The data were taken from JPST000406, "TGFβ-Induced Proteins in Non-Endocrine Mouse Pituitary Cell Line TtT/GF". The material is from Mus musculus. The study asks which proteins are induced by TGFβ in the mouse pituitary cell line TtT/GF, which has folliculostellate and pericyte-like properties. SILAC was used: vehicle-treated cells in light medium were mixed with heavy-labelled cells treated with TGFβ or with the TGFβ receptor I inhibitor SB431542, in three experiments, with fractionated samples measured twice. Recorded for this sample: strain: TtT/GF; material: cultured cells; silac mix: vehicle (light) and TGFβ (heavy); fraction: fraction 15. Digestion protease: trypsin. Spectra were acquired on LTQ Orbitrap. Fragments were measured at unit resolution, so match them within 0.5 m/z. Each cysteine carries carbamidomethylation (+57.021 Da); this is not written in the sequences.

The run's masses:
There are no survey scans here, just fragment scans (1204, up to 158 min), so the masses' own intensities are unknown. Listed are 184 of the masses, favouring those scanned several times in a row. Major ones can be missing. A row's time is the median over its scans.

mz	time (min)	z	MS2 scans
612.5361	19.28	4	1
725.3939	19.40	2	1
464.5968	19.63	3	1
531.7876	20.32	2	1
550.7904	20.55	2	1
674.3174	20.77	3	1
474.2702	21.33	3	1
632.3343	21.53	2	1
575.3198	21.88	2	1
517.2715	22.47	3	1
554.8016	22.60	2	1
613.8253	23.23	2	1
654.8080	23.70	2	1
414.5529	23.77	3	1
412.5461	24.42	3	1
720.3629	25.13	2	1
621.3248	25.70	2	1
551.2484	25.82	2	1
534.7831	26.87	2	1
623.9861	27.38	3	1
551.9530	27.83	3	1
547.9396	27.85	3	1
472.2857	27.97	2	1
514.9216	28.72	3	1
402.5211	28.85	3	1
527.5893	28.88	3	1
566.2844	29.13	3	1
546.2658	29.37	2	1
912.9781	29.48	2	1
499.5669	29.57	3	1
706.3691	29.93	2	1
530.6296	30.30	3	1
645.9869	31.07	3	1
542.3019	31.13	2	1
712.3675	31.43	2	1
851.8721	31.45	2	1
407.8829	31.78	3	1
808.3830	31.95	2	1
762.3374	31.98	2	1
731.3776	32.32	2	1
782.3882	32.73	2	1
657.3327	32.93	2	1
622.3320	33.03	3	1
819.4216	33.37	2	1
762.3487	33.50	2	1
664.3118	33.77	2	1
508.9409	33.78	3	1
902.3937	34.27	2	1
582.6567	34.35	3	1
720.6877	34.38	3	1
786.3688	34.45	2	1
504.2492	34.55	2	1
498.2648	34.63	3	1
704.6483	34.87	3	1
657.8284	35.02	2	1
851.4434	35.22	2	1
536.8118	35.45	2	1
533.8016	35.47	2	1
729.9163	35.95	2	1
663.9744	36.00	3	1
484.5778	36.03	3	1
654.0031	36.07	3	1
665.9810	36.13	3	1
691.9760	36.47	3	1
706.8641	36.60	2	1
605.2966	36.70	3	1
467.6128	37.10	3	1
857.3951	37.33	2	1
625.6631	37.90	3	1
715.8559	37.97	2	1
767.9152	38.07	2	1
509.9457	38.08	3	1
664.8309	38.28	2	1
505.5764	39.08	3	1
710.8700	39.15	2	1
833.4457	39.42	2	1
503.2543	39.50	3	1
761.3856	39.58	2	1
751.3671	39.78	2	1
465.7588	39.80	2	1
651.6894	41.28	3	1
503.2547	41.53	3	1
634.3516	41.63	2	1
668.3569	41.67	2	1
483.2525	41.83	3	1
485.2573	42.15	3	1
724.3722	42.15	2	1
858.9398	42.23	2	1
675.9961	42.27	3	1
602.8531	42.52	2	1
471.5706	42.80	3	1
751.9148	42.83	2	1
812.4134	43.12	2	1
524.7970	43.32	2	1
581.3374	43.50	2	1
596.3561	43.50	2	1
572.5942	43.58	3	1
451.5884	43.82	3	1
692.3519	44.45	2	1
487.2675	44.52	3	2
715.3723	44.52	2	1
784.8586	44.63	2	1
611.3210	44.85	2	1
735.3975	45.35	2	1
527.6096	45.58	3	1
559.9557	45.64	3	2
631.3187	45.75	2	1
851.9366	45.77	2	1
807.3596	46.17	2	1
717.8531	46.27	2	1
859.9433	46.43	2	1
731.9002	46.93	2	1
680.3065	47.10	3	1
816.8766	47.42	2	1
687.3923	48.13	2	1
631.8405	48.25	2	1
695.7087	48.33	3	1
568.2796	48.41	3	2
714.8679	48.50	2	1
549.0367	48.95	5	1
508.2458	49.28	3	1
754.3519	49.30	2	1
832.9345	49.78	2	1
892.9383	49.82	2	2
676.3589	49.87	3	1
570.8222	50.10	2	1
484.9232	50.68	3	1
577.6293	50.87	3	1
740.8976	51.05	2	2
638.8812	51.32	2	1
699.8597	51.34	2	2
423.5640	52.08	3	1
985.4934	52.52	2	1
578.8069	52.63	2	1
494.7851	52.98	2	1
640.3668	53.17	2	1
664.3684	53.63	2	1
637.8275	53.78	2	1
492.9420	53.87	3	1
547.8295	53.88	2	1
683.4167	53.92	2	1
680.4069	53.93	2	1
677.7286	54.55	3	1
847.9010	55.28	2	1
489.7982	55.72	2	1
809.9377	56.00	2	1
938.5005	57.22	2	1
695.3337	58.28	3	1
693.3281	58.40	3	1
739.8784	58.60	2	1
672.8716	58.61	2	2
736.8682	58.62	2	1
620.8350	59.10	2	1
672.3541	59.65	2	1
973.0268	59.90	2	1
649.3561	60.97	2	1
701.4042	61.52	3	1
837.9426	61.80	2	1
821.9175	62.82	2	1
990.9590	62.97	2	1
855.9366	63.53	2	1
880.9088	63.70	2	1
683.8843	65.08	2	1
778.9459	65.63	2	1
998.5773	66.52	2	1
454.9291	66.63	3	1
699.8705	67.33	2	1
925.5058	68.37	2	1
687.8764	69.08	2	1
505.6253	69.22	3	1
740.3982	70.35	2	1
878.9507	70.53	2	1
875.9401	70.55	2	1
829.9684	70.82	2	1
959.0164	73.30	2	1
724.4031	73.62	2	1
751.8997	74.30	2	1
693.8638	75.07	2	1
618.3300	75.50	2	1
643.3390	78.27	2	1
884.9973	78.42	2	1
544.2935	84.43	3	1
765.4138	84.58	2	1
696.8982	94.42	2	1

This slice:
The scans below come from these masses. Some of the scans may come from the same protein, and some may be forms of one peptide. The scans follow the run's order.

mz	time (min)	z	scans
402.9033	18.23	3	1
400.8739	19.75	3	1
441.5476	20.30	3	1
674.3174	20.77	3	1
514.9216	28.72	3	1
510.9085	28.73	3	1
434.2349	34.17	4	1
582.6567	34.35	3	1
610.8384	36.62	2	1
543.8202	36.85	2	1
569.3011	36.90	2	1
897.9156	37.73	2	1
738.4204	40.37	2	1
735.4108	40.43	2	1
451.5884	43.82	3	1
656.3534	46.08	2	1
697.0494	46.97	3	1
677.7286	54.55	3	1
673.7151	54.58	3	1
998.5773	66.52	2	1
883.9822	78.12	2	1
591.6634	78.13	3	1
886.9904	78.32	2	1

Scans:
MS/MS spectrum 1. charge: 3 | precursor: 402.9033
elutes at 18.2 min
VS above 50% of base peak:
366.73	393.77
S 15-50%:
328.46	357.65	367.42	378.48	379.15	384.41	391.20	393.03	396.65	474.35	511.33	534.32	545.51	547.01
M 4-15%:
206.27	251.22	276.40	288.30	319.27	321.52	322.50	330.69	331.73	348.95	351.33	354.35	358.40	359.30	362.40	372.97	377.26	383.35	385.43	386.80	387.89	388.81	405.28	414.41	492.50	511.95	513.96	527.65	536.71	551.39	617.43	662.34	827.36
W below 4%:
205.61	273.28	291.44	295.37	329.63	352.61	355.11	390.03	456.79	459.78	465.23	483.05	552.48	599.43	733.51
Candidate: R[Label:13C(6)]LEEQAALHK[Label:13C(6)]
Est. probability: 0.95
Protein: Plectin (Plec, Q9QXS1)
Peaks accounted for: y4 474.35; y5 545.51; y9 3+ 348.95; b3 405.28; b4 534.32; b5 662.34; b6 733.51; b6 2+ 367.42; b6-H2O 2+ 358.40; b7-H2O 2+ 393.77; a3 377.26

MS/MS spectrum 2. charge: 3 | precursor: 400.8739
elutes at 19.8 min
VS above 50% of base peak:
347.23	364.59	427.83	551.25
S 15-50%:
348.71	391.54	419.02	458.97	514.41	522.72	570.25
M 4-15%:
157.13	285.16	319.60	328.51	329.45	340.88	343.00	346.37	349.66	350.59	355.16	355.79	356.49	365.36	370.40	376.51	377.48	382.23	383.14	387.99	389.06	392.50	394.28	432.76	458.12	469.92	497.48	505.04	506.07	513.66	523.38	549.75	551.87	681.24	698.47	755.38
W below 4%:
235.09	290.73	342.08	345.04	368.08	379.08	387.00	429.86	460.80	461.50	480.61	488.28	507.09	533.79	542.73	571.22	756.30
Candidate: VGQGYPHDPPK[Label:13C(6)]
Est. probability: 0.99
Protein: NEDD8-conjugating enzyme Ubc12 (Ube2m, P61082)
Peaks accounted for: y3 347.23; y6 2+ 348.71; y8 2+ 458.97; y9 2+ 522.72; y10 2+ 551.25; b2 157.13; b3 285.16; b8 2+ 427.83

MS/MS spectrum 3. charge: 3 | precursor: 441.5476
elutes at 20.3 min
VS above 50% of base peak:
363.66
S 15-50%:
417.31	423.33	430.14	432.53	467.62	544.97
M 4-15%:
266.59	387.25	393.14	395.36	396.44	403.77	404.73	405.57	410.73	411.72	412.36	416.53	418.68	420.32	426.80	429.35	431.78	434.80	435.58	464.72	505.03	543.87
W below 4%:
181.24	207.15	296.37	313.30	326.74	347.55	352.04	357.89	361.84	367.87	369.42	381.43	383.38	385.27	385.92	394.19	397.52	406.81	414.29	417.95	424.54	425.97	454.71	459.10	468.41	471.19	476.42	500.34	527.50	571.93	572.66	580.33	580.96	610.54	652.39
Candidate: YAHQSGFHVDR[Label:13C(6)]
Est. probability: 0.99
Protein: Isoleucine--tRNA ligase, cytoplasmic (Iars1, Q8BU30)
Peaks accounted for: y1 181.24; y3 395.36; y9 2+ 544.97; y9 3+ 363.66; b4 500.34; b7-H2O 2+ or y10 3+ 387.25

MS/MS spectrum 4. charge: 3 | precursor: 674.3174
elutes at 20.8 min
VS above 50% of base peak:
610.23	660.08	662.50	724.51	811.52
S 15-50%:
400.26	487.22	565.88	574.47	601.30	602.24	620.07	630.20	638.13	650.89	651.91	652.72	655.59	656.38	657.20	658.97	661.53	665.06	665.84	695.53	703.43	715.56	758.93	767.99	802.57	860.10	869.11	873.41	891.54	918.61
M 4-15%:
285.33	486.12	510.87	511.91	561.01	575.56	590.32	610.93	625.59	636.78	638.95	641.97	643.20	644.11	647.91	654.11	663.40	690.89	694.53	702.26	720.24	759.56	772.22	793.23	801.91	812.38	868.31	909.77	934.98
Candidate: GQVPGHASQGTQAVESSCSK[Label:13C(6)]
Est. probability: 0.99
Protein: Leucine zipper protein 1 (Luzp1, Q8R4U7)
Peaks accounted for: y3 400.26; y4 487.22; y5 574.47; y6 703.43; y7 802.57; y8 873.41; y17 2+ 869.11; y18 2+ 918.61; b3 285.33; b11 2+ 510.87; b13 2+ 610.23; b14 2+ 660.08; b15 2+ 724.51; b16 2+ 767.99; b17 2+ 811.52; b18 2+ 891.54; b19 2+ 934.98; y5 M+1 575.56

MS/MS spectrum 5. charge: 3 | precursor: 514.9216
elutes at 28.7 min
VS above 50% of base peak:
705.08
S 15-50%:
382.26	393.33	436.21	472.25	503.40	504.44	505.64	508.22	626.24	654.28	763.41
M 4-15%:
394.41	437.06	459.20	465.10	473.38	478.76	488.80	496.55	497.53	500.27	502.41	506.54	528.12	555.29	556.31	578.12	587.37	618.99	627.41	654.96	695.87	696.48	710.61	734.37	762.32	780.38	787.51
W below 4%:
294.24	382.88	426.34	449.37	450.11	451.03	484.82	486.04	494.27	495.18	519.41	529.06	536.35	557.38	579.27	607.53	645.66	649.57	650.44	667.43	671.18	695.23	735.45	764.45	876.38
Candidate: K[Label:13C(6)]TANDMIHAENMR[Label:13C(6)]
Est. probability: 0.99
Protein: Moesin (Msn, P26041)
Peaks accounted for: y3 426.34; y4 555.29; y5 626.24; y6 763.41; y7 876.38; y8 2+ 504.44; y10 2+ 618.99; y11 2+ 654.28; y12 2+ 705.08; b5 536.35; b6 667.43; b7 780.38; b8 2+ 459.20; y5 M+1 627.41; y6 M+1 764.45

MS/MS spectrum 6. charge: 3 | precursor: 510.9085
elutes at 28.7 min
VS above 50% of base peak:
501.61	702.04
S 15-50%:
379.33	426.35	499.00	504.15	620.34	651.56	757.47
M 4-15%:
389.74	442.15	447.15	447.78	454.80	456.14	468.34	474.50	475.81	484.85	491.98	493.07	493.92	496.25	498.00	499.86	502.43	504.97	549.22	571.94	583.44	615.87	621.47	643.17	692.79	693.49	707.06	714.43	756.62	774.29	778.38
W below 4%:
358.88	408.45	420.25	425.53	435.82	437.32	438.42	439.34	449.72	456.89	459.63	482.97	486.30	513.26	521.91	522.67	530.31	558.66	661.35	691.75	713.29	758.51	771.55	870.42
Candidate: KTANDMIHAENMR
Est. probability: 0.99
Protein: Moesin (Msn, P26041)
Peaks accounted for: y3 420.25; y4 549.22; y5 620.34; y6 757.47; y7 870.42; y8 2+ 501.61; y11 2+ 651.56; y12 2+ 702.04; b5 530.31; b6 661.35; y5 M+1 621.47; y6 M+1 758.51

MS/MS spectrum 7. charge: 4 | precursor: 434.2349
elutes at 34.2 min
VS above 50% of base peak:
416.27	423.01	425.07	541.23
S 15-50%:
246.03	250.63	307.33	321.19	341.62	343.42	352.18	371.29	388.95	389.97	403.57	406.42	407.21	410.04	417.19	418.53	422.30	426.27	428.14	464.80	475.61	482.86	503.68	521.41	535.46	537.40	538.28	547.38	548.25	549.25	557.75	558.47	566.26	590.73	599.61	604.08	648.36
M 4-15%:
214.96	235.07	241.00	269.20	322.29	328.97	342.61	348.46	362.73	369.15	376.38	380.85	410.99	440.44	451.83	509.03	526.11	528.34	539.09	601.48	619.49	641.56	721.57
Candidate: LNHYLEDKPSPPPVK
Est. probability: 0.99
Protein: Exocyst complex component 8 (Exoc8, Q6PGF7)
Peaks accounted for: y2 246.03; y3 343.42; y4 440.44; y5 537.40; y7 721.57; y8 2+ 425.07; y9 2+ 482.86; y11 2+ 604.08; y14 3+ 541.23; b4 528.34; b10 2+ 599.61; b12 3+ 464.80

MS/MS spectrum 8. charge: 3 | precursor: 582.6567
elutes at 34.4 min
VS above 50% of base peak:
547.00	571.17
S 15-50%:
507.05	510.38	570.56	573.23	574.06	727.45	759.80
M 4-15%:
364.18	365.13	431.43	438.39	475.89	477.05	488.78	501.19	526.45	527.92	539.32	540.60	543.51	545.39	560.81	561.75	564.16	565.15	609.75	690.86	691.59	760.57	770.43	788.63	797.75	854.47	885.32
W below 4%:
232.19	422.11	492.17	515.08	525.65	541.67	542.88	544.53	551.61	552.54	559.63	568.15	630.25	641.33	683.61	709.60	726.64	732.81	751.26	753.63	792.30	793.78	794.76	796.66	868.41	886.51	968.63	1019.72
Candidate: LNHYLEDK[Label:13C(6)]PSPPPVK[Label:13C(6)]
Est. probability: 0.99
Protein: Exocyst complex component 8 (Exoc8, Q6PGF7)
Peaks accounted for: y5 543.51; y7 727.45; y7 2+ 364.18; y8 2+ 431.43; y9 2+ 488.78; y12 2+ 691.59; y13 2+ 759.80; y13 3+ 507.05; b5 641.33; b6 770.43; b7 885.32; b8 1019.72; b8 2+ or b4-H2O 510.38; y5 M+1 544.53; b7 M+1 886.51

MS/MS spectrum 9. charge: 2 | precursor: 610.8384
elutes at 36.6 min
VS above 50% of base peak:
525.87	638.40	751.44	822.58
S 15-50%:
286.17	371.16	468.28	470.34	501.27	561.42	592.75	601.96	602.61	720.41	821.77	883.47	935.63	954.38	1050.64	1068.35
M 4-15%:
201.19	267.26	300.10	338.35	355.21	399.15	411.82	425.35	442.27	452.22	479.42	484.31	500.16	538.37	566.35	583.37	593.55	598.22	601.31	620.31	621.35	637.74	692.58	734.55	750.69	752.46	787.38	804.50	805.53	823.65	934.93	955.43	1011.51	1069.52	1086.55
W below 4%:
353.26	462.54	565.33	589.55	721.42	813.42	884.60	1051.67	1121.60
Candidate: VADIALHYANK[Label:13C(6)]
Est. probability: 0.99
Protein: T-complex protein 1 subunit theta (Cct8, P42932)
Peaks accounted for: y2 267.26; y3 338.35; y4 501.27; y5 638.40; y6 751.44; y7 822.58; y7 2+ 411.82; y8 935.63; y8 2+ 468.28; y9 1050.64; y9 2+ 525.87; y10 1121.60; y10 2+ 561.42; b3 286.17; b4 399.15; b5 470.34; b6 583.37; b7 720.41; b8 883.47; y4-NH3 484.31; y5-H2O 620.31; y7-H2O 804.50; b5-H2O 452.22; b6-H2O 565.33; b6-NH3 566.35; precursor-H2O 2+ 601.96; b7 M+1 721.42; y6 M+1 752.46; y7 M+1 823.65; b8 M+1 884.60

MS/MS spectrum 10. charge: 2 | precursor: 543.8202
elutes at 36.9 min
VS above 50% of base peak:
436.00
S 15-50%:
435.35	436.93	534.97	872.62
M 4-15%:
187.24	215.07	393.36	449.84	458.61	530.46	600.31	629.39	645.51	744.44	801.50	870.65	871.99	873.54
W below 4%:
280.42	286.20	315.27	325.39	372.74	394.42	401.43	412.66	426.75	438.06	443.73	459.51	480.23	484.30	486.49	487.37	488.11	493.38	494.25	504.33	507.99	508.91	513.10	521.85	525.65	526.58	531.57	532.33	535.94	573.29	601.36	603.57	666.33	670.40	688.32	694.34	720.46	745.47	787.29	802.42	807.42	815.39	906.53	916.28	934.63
Candidate: TLAGDVHIVR[Label:13C(6)]
Est. probability: 0.99
Protein: Vacuolar protein sorting-associated protein 29 (Vps29, Q9QZ88)
Peaks accounted for: y2 280.42; y3 393.36; y4 530.46; y5 629.39; y6 744.44; y7 801.50; y7 2+ 401.43; y8 872.62; y9 2+ 493.38; b2 215.07; b8 807.42; b9 906.53; a2 187.24; precursor-H2O 2+ 534.97; y4 M+1 531.57; y6 M+1 745.47; y7 M+1 802.42; y8 M+1 873.54

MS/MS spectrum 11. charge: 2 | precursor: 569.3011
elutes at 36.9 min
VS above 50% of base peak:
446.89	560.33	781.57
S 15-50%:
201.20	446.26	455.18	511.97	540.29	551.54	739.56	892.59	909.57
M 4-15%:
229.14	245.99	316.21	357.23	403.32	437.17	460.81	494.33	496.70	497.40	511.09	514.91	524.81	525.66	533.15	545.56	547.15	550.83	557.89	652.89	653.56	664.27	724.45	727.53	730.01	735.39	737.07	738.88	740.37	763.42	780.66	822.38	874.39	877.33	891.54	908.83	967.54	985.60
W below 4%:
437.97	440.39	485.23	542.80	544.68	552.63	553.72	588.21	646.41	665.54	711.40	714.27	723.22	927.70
Candidate: DIQGALHSYK[Label:13C(6)]
Est. probability: 0.99
Protein: Exocyst complex component 8 (Exoc8, Q6PGF7)
Peaks accounted for: y2 316.21; y3 403.32; y4 540.29; y5 653.56; y6 724.45; y7 781.57; y8 909.57; y8 2+ 455.18; y9 2+ 511.97; b2 229.14; b3 357.23; b5 485.23; b7 735.39; b8 822.38; b9 985.60; y7-H2O 763.42; y8-H2O 891.54; y8-NH3 892.59; y8-H2O 2+ 446.26; b9-H2O 967.54; a2 201.20; precursor-H2O 2+ 560.33

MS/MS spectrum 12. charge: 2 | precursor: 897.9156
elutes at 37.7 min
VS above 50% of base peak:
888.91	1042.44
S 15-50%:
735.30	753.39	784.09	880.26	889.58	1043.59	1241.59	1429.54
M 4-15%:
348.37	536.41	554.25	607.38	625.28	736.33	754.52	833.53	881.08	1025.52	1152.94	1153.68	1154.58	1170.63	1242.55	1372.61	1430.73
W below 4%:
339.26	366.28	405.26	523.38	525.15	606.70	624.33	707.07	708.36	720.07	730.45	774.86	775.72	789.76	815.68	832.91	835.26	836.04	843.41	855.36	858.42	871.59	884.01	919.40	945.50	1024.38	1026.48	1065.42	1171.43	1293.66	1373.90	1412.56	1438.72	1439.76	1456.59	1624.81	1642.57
Candidate: EVHGMAQPSQNNYWK[Label:13C(6)]
Est. probability: 0.99
Protein: Stromal cell-derived factor 2 (Sdf2, Q9DCT5)
Peaks accounted for: y2 339.26; y5 730.45; y6 858.42; y7 945.50; y8 1042.44; y9 1170.63; y10 1241.59; y11 1372.61; y12 1429.54; y13 2+ 784.09; b3 366.28; b5 554.25; b6 625.28; b7 753.39; b10 1065.42; b13 1456.59; y8-NH3 1025.52; y9-NH3 1153.68; y13-H2O 2+ 774.86; b4-H2O 405.26; b6-H2O 607.38; b7-H2O 735.30; b9-H2O 919.40; b13-H2O 1438.72; b14-H2O 1624.81; precursor-H2O 2+ 888.91; b7 M+1 754.52; y8-NH3 M+1 1026.48; y8 M+1 1043.59; y9-NH3 M+1 1154.58; y9 M+1 1171.43; y10 M+1 1242.55; y12 M+1 1430.73; b13-H2O M+1 1439.76

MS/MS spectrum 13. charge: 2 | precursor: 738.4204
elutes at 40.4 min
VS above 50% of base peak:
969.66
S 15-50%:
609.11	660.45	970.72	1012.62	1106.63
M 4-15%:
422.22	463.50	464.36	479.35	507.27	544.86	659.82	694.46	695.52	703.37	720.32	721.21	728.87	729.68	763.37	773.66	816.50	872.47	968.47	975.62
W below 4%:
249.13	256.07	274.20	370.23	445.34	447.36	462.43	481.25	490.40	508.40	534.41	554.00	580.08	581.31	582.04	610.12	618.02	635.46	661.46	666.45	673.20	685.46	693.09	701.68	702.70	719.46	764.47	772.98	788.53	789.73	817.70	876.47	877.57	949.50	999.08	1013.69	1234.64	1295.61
Candidate: LQQHPVLPVPGER[Label:13C(6)]
Est. probability: 0.99
Protein: Methionine--tRNA ligase, cytoplasmic (Mars1, Q68FL6)
Peaks accounted for: y4 464.36; y6 660.45; y7 773.66; y8 872.47; y9 969.66; y10 1106.63; y10 2+ 554.00; y11 1234.64; y11 2+ 618.02; b3 370.23; b4 507.27; b6 703.37; b7 816.50; b9 1012.62; b12 1295.61; y10-H2O 2+ 544.86; y11-H2O 2+ 609.11; b4-NH3 490.40; b6-H2O 685.46; a4 479.35; a7 788.53; b4 M+1 508.40; y6 M+1 661.46; y9 M+1 970.72; b9 M+1 1013.69

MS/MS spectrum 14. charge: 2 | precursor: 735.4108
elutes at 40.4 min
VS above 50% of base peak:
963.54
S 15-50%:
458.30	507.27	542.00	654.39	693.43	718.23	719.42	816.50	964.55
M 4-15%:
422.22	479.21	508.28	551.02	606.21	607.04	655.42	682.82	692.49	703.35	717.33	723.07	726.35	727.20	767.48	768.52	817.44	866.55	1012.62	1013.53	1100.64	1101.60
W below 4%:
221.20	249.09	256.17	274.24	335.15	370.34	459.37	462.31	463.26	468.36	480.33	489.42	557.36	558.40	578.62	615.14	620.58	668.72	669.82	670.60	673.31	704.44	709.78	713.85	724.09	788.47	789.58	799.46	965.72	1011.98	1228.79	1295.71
Relative to scan 13, the neutral mass is about 6.02 Da lighter. Recurring here: scan 13's b3, b4, b6, b7, b9 and b12. Shifted by that mass: scan 13's y4 to 458.30, y6 to 654.39, y7 to 767.48, y8 to 866.55, y9 to 963.54.
Candidate: LQQHPVLPVPGER
Est. probability: 0.99
Protein: Methionine--tRNA ligase, cytoplasmic (Mars1, Q68FL6)
Peaks accounted for: y4 458.30; y5 557.36; y6 654.39; y7 767.48; y8 866.55; y9 963.54; y10 1100.64; y10 2+ 551.02; y11 1228.79; b3 370.34; b4 507.27; b6 703.35; b7 816.50; b9 1012.62; b12 1295.71; y10-H2O 2+ 542.00; b4-H2O 489.42; b7-NH3 799.46; a4 479.21; a7 788.47; precursor-H2O 2+ 726.35; y4 M+1 459.37; b4 M+1 508.28; y6 M+1 655.42; b6 M+1 704.44; y7 M+1 768.52; b7 M+1 817.44; y9 M+1 964.55; b9 M+1 1013.53; y10 M+1 1101.60

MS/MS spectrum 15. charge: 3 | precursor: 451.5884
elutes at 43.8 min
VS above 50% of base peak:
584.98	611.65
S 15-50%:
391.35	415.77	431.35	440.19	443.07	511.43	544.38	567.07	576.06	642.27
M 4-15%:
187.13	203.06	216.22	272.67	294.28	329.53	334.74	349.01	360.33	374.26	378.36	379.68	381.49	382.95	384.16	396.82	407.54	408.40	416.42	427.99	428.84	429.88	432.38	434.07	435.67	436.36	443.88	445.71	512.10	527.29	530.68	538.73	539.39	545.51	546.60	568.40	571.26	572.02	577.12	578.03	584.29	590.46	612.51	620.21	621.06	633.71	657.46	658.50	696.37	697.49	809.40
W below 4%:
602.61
Candidate: MAEHNLLLHLR[Label:13C(6)]
Est. probability: 0.99
Protein: Endoribonuclease LACTB2 (Lactb2, Q99KR3)
Peaks accounted for: y2 294.28; y3 431.35; y3 2+ 216.22; y4 544.38; y5 657.46; y5 2+ 329.53; y7 2+ 443.07; y8 2+ 511.43; y9 2+ 576.06; y10 2+ 611.65; b2 203.06; b6 696.37; b7 809.40; y4-NH3 527.29; precursor-H2O 3+ 445.71; y3 M+1 432.38; y4 M+1 545.51; b6 M+1 697.49

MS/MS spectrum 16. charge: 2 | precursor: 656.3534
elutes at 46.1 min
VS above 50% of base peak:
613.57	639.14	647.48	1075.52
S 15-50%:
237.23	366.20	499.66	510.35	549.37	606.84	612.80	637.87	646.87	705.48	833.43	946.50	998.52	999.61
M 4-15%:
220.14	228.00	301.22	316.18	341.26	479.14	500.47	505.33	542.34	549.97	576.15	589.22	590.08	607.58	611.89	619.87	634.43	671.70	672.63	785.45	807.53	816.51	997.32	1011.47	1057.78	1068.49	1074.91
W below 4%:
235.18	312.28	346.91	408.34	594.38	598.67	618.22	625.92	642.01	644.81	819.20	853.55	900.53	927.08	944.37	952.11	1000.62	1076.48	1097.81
Candidate: VHELQSLGFGPK
Est. probability: 0.99
Protein: E3 ubiquitin-protein ligase RNF31 (Rnf31, Q924T7)
Peaks accounted for: y3 301.22; y5 505.33; y6 618.22; y7 705.48; y8 833.43; y9 946.50; y10 1075.52; y11 2+ 606.84; b2 237.23; b3 366.20; b4 479.14; b7 807.53; b9 1011.47; b10 1068.49; y8-NH3 816.51; b5-H2O 589.22; precursor-H2O 2+ 647.48; y10 M+1 1076.48

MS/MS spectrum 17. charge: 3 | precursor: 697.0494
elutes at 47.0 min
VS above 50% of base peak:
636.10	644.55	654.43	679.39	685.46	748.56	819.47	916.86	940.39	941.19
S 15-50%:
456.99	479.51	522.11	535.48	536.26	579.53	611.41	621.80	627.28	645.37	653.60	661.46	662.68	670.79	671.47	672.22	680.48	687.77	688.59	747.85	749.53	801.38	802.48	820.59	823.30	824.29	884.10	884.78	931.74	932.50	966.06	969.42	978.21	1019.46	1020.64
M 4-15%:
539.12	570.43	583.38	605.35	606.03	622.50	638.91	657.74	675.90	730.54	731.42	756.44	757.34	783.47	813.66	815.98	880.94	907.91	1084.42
Candidate: SAVADK[Label:13C(6)]HELLSLASSNHLGK[Label:13C(6)]
Est. probability: 0.99
Protein: Eukaryotic translation initiation factor 3 subunit H (Eif3h, Q91WK2)
Peaks accounted for: y6 661.46; y7 748.56; y8 819.47; y9 932.50; y10 1019.46; y14 2+ 756.44; y16 2+ 880.94; y17 2+ 916.86; y18 2+ 966.06; y18 3+ 644.55; b9 2+ 479.51; b11 2+ 579.53; b12 2+ 636.10; b13 2+ 671.47; b17 2+ 884.10; b18 2+ 940.39; y7-NH3 731.42; y8-NH3 802.48; y7 M+1 749.53; y8 M+1 820.59; y10 M+1 1020.64

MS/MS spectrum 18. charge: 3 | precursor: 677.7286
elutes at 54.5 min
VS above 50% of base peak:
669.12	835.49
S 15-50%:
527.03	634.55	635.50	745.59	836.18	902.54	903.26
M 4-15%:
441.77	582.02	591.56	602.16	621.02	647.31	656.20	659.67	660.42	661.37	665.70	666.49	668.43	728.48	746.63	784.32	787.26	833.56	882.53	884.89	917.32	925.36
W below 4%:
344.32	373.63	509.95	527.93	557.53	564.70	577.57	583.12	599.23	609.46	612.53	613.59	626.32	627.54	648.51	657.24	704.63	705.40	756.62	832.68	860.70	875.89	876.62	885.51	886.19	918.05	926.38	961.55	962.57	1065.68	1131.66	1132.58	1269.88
Candidate: QVK[Label:13C(6)]PYVEEGLHPQIIIR[Label:13C(6)]
Est. probability: 0.99
Protein: T-complex protein 1 subunit eta (Cct7, P80313)
Peaks accounted for: y6 745.59; y7 882.53; y9 2+ 527.03; y10 2+ 591.56; y12 2+ 705.40; y14 2+ 835.49; y15 2+ 902.54; y15 3+ 602.16; b13 2+ 756.62; y6-NH3 728.48; b3-H2O 344.32; b8-H2O 961.55; b10-H2O 1131.66; y6 M+1 746.63

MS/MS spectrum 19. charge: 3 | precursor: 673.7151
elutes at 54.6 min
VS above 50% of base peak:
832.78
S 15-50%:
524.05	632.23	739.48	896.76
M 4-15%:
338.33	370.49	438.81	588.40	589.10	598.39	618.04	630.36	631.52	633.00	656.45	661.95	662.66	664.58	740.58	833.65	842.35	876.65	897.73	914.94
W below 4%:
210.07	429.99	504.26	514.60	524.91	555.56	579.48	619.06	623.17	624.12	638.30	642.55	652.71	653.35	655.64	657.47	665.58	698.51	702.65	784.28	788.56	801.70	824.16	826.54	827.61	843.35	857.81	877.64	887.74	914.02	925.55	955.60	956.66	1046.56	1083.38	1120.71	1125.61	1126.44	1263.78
Candidate: QVKPYVEEGLHPQIIIR
Est. probability: 0.99
Protein: T-complex protein 1 subunit eta (Cct7, P80313)
Peaks accounted for: y6 739.48; y7 876.65; y7 2+ 438.81; y9 1046.56; y9 2+ 524.05; y12 2+ 702.65; y14 2+ 832.78; y15 2+ 896.76; b2-H2O 210.07; b7-H2O 826.54; b10-H2O 1125.61; b5-H2O or y15 3+ 598.39; b11-H2O 2+ or b11-NH3 2+ 632.23; y6 M+1 740.58; y7 M+1 877.64

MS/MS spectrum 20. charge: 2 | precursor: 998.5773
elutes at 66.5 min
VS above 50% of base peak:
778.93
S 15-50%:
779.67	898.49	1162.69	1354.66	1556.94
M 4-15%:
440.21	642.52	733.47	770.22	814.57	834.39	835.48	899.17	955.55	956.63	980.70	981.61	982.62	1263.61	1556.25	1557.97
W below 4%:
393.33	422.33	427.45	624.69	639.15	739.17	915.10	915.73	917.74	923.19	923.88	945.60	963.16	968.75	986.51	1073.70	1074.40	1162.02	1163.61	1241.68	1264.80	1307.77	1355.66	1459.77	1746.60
Candidate: AEPAAPPVTPAAPALPPVVPK[Label:13C(6)]
Est. probability: 0.99
Protein: Protein PRRC2A (Prrc2a, Q7TSC1)
Peaks accounted for: y6 642.52; y12 1162.69; y13 1263.61; y15 1459.77; y16 1556.94; y16 2+ 778.93; y17 2+ 814.57; y19 2+ 898.49; y20 2+ 963.16; b5 440.21; b8 733.47; b9 834.39; b12 1073.70; b14 1241.68; b15 1354.66; b9 M+1 835.48; y12 M+1 1163.61; y13 M+1 1264.80; b15 M+1 1355.66; y16 M+1 1557.97

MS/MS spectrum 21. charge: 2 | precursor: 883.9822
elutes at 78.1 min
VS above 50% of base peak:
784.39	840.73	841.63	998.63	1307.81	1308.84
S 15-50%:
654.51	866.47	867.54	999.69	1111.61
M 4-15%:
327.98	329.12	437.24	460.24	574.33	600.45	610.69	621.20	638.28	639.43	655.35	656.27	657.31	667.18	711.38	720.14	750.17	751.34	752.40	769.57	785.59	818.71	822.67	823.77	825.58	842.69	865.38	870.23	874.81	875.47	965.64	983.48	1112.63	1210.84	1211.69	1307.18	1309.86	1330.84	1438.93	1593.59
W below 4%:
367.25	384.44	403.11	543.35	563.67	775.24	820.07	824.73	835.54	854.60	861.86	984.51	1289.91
Candidate: ISQMPVILTPLHFDR
Est. probability: 0.99
Protein: GMP synthase [glutamine-hydrolyzing] (Gmps, Q3THK7)
Peaks accounted for: y3 437.24; y4 574.33; y6 784.39; y8 998.63; y9 1111.61; y10 1210.84; y11 1307.81; y11 2+ 654.51; y12 1438.93; y12 2+ 720.14; b3 329.12; b4 460.24; b7 769.57; b9 983.48; b12 1330.84; y7-H2O 867.54; y11-H2O 1289.91; b6-H2O 638.28; b7-NH3 752.40; b9-H2O 965.64; a8 854.60; precursor-H2O 2+ 874.81; b9 M+1 984.51; y8 M+1 999.69; y9 M+1 1112.63; y10 M+1 1211.69; y11 M+1 1308.84

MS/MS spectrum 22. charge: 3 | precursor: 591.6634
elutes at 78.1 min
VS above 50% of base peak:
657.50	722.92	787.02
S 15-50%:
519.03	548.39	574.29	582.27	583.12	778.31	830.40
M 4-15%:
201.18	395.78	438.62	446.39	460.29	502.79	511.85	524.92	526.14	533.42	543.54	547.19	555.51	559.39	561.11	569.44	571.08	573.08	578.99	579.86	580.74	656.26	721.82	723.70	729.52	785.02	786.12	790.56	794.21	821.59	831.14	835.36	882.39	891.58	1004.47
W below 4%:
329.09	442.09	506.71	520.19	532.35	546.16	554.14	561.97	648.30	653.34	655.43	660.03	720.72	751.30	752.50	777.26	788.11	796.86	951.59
Against scan 21, the neutral mass is about 6.02 Da heavier. Shared peaks include that scan's b4. Moved by the same mass, divided by the ion's charge: scan 21's y6 to 790.56, y8 to 1004.47, y11 2+ to 657.50, y12 2+ to 722.92.
Candidate: ISQMPVILTPLHFDR[Label:13C(6)]
Est. probability: 0.99
Protein: GMP synthase [glutamine-hydrolyzing] (Gmps, Q3THK7)
Peaks accounted for: y6 790.56; y7 891.58; y7 2+ 446.39; y8 1004.47; y8 2+ 502.79; y9 2+ 559.39; y11 2+ 657.50; y12 2+ 722.92; y13 2+ 787.02; y14 2+ 830.40; b2 201.18; b4 460.29; b6 656.26; y14-H2O 2+ 821.59

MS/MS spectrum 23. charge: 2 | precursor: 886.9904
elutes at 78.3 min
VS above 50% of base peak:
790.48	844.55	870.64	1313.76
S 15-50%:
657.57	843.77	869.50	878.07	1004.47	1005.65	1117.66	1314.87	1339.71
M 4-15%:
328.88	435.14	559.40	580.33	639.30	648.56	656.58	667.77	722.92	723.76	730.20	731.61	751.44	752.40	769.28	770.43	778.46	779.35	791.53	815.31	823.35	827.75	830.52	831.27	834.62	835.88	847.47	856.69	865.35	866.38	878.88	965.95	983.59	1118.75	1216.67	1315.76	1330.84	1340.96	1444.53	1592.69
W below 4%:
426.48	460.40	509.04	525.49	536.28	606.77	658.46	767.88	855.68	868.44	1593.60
Same neutral mass as scan 22, at another charge and at about the same time. Shared peaks include that scan's y6, y8, y9 2+, y11 2+, y12 2+ and y14 2+.
Candidate: ISQMPVILTPLHFDR[Label:13C(6)]
Est. probability: 0.99
Protein: GMP synthase [glutamine-hydrolyzing] (Gmps, Q3THK7)
Peaks accounted for: y4 580.33; y6 790.48; y8 1004.47; y9 1117.66; y9 2+ 559.40; y10 1216.67; y11 1313.76; y11 2+ 657.57; y12 2+ 722.92; y14 2+ 830.52; b7 769.28; b9 983.59; b12 1330.84; b6-NH3 639.30; b7-H2O 751.44; b7-NH3 752.40; b8-NH3 865.35; precursor-H2O 2+ 878.07; y6 M+1 791.53; b8-NH3 M+1 866.38; y8 M+1 1005.65; y9 M+1 1118.75; y11 M+1 1314.87

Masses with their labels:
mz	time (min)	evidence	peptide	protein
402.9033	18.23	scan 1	R[Label:13C(6)]LEEQAALHK[Label:13C(6)]	Plec
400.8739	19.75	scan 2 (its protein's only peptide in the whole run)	VGQGYPHDPPK[Label:13C(6)]	Ube2m (rests on one peptide)
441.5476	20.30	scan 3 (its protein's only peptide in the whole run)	YAHQSGFHVDR[Label:13C(6)]	Iars1 (rests on one peptide)
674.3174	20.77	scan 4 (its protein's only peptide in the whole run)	GQVPGHASQGTQAVESSCSK[Label:13C(6)]	Luzp1 (rests on one peptide)
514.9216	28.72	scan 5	K[Label:13C(6)]TANDMIHAENMR[Label:13C(6)]	Msn
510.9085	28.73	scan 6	KTANDMIHAENMR	Msn
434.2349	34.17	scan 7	LNHYLEDKPSPPPVK	Exoc8
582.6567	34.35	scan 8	LNHYLEDK[Label:13C(6)]PSPPPVK[Label:13C(6)]	Exoc8
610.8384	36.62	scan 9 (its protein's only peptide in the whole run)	VADIALHYANK[Label:13C(6)]	Cct8 (rests on one peptide)
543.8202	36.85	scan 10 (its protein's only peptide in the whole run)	TLAGDVHIVR[Label:13C(6)]	Vps29 (rests on one peptide)
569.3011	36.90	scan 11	DIQGALHSYK[Label:13C(6)]	Exoc8
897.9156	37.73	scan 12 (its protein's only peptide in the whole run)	EVHGMAQPSQNNYWK[Label:13C(6)]	Sdf2 (rests on one peptide)
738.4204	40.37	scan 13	LQQHPVLPVPGER[Label:13C(6)]	Mars1
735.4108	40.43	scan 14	LQQHPVLPVPGER	Mars1
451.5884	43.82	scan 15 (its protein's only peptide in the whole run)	MAEHNLLLHLR[Label:13C(6)]	Lactb2 (rests on one peptide)
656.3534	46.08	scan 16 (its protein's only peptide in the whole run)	VHELQSLGFGPK	Rnf31 (rests on one peptide)
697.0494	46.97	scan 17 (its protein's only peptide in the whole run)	SAVADK[Label:13C(6)]HELLSLASSNHLGK[Label:13C(6)]	Eif3h (rests on one peptide)
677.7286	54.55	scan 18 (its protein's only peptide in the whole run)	QVK[Label:13C(6)]PYVEEGLHPQIIIR[Label:13C(6)]	Cct7 (rests on one peptide)
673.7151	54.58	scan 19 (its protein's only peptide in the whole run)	QVKPYVEEGLHPQIIIR	Cct7 (rests on one peptide)
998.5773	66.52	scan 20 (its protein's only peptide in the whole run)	AEPAAPPVTPAAPALPPVVPK[Label:13C(6)]	Prrc2a (rests on one peptide)
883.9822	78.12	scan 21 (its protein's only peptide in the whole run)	ISQMPVILTPLHFDR	Gmps (rests on one peptide)
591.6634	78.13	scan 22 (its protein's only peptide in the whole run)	ISQMPVILTPLHFDR[Label:13C(6)]	Gmps (rests on one peptide)
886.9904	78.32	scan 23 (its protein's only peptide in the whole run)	ISQMPVILTPLHFDR[Label:13C(6)]	Gmps (rests on one peptide)

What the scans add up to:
- Scans 7, 8 and 11: 2 peptides of Exocyst complex component 8 (Exoc8, Q6PGF7). These scans cover residues 354-368 and 541-550 of its 716 residues.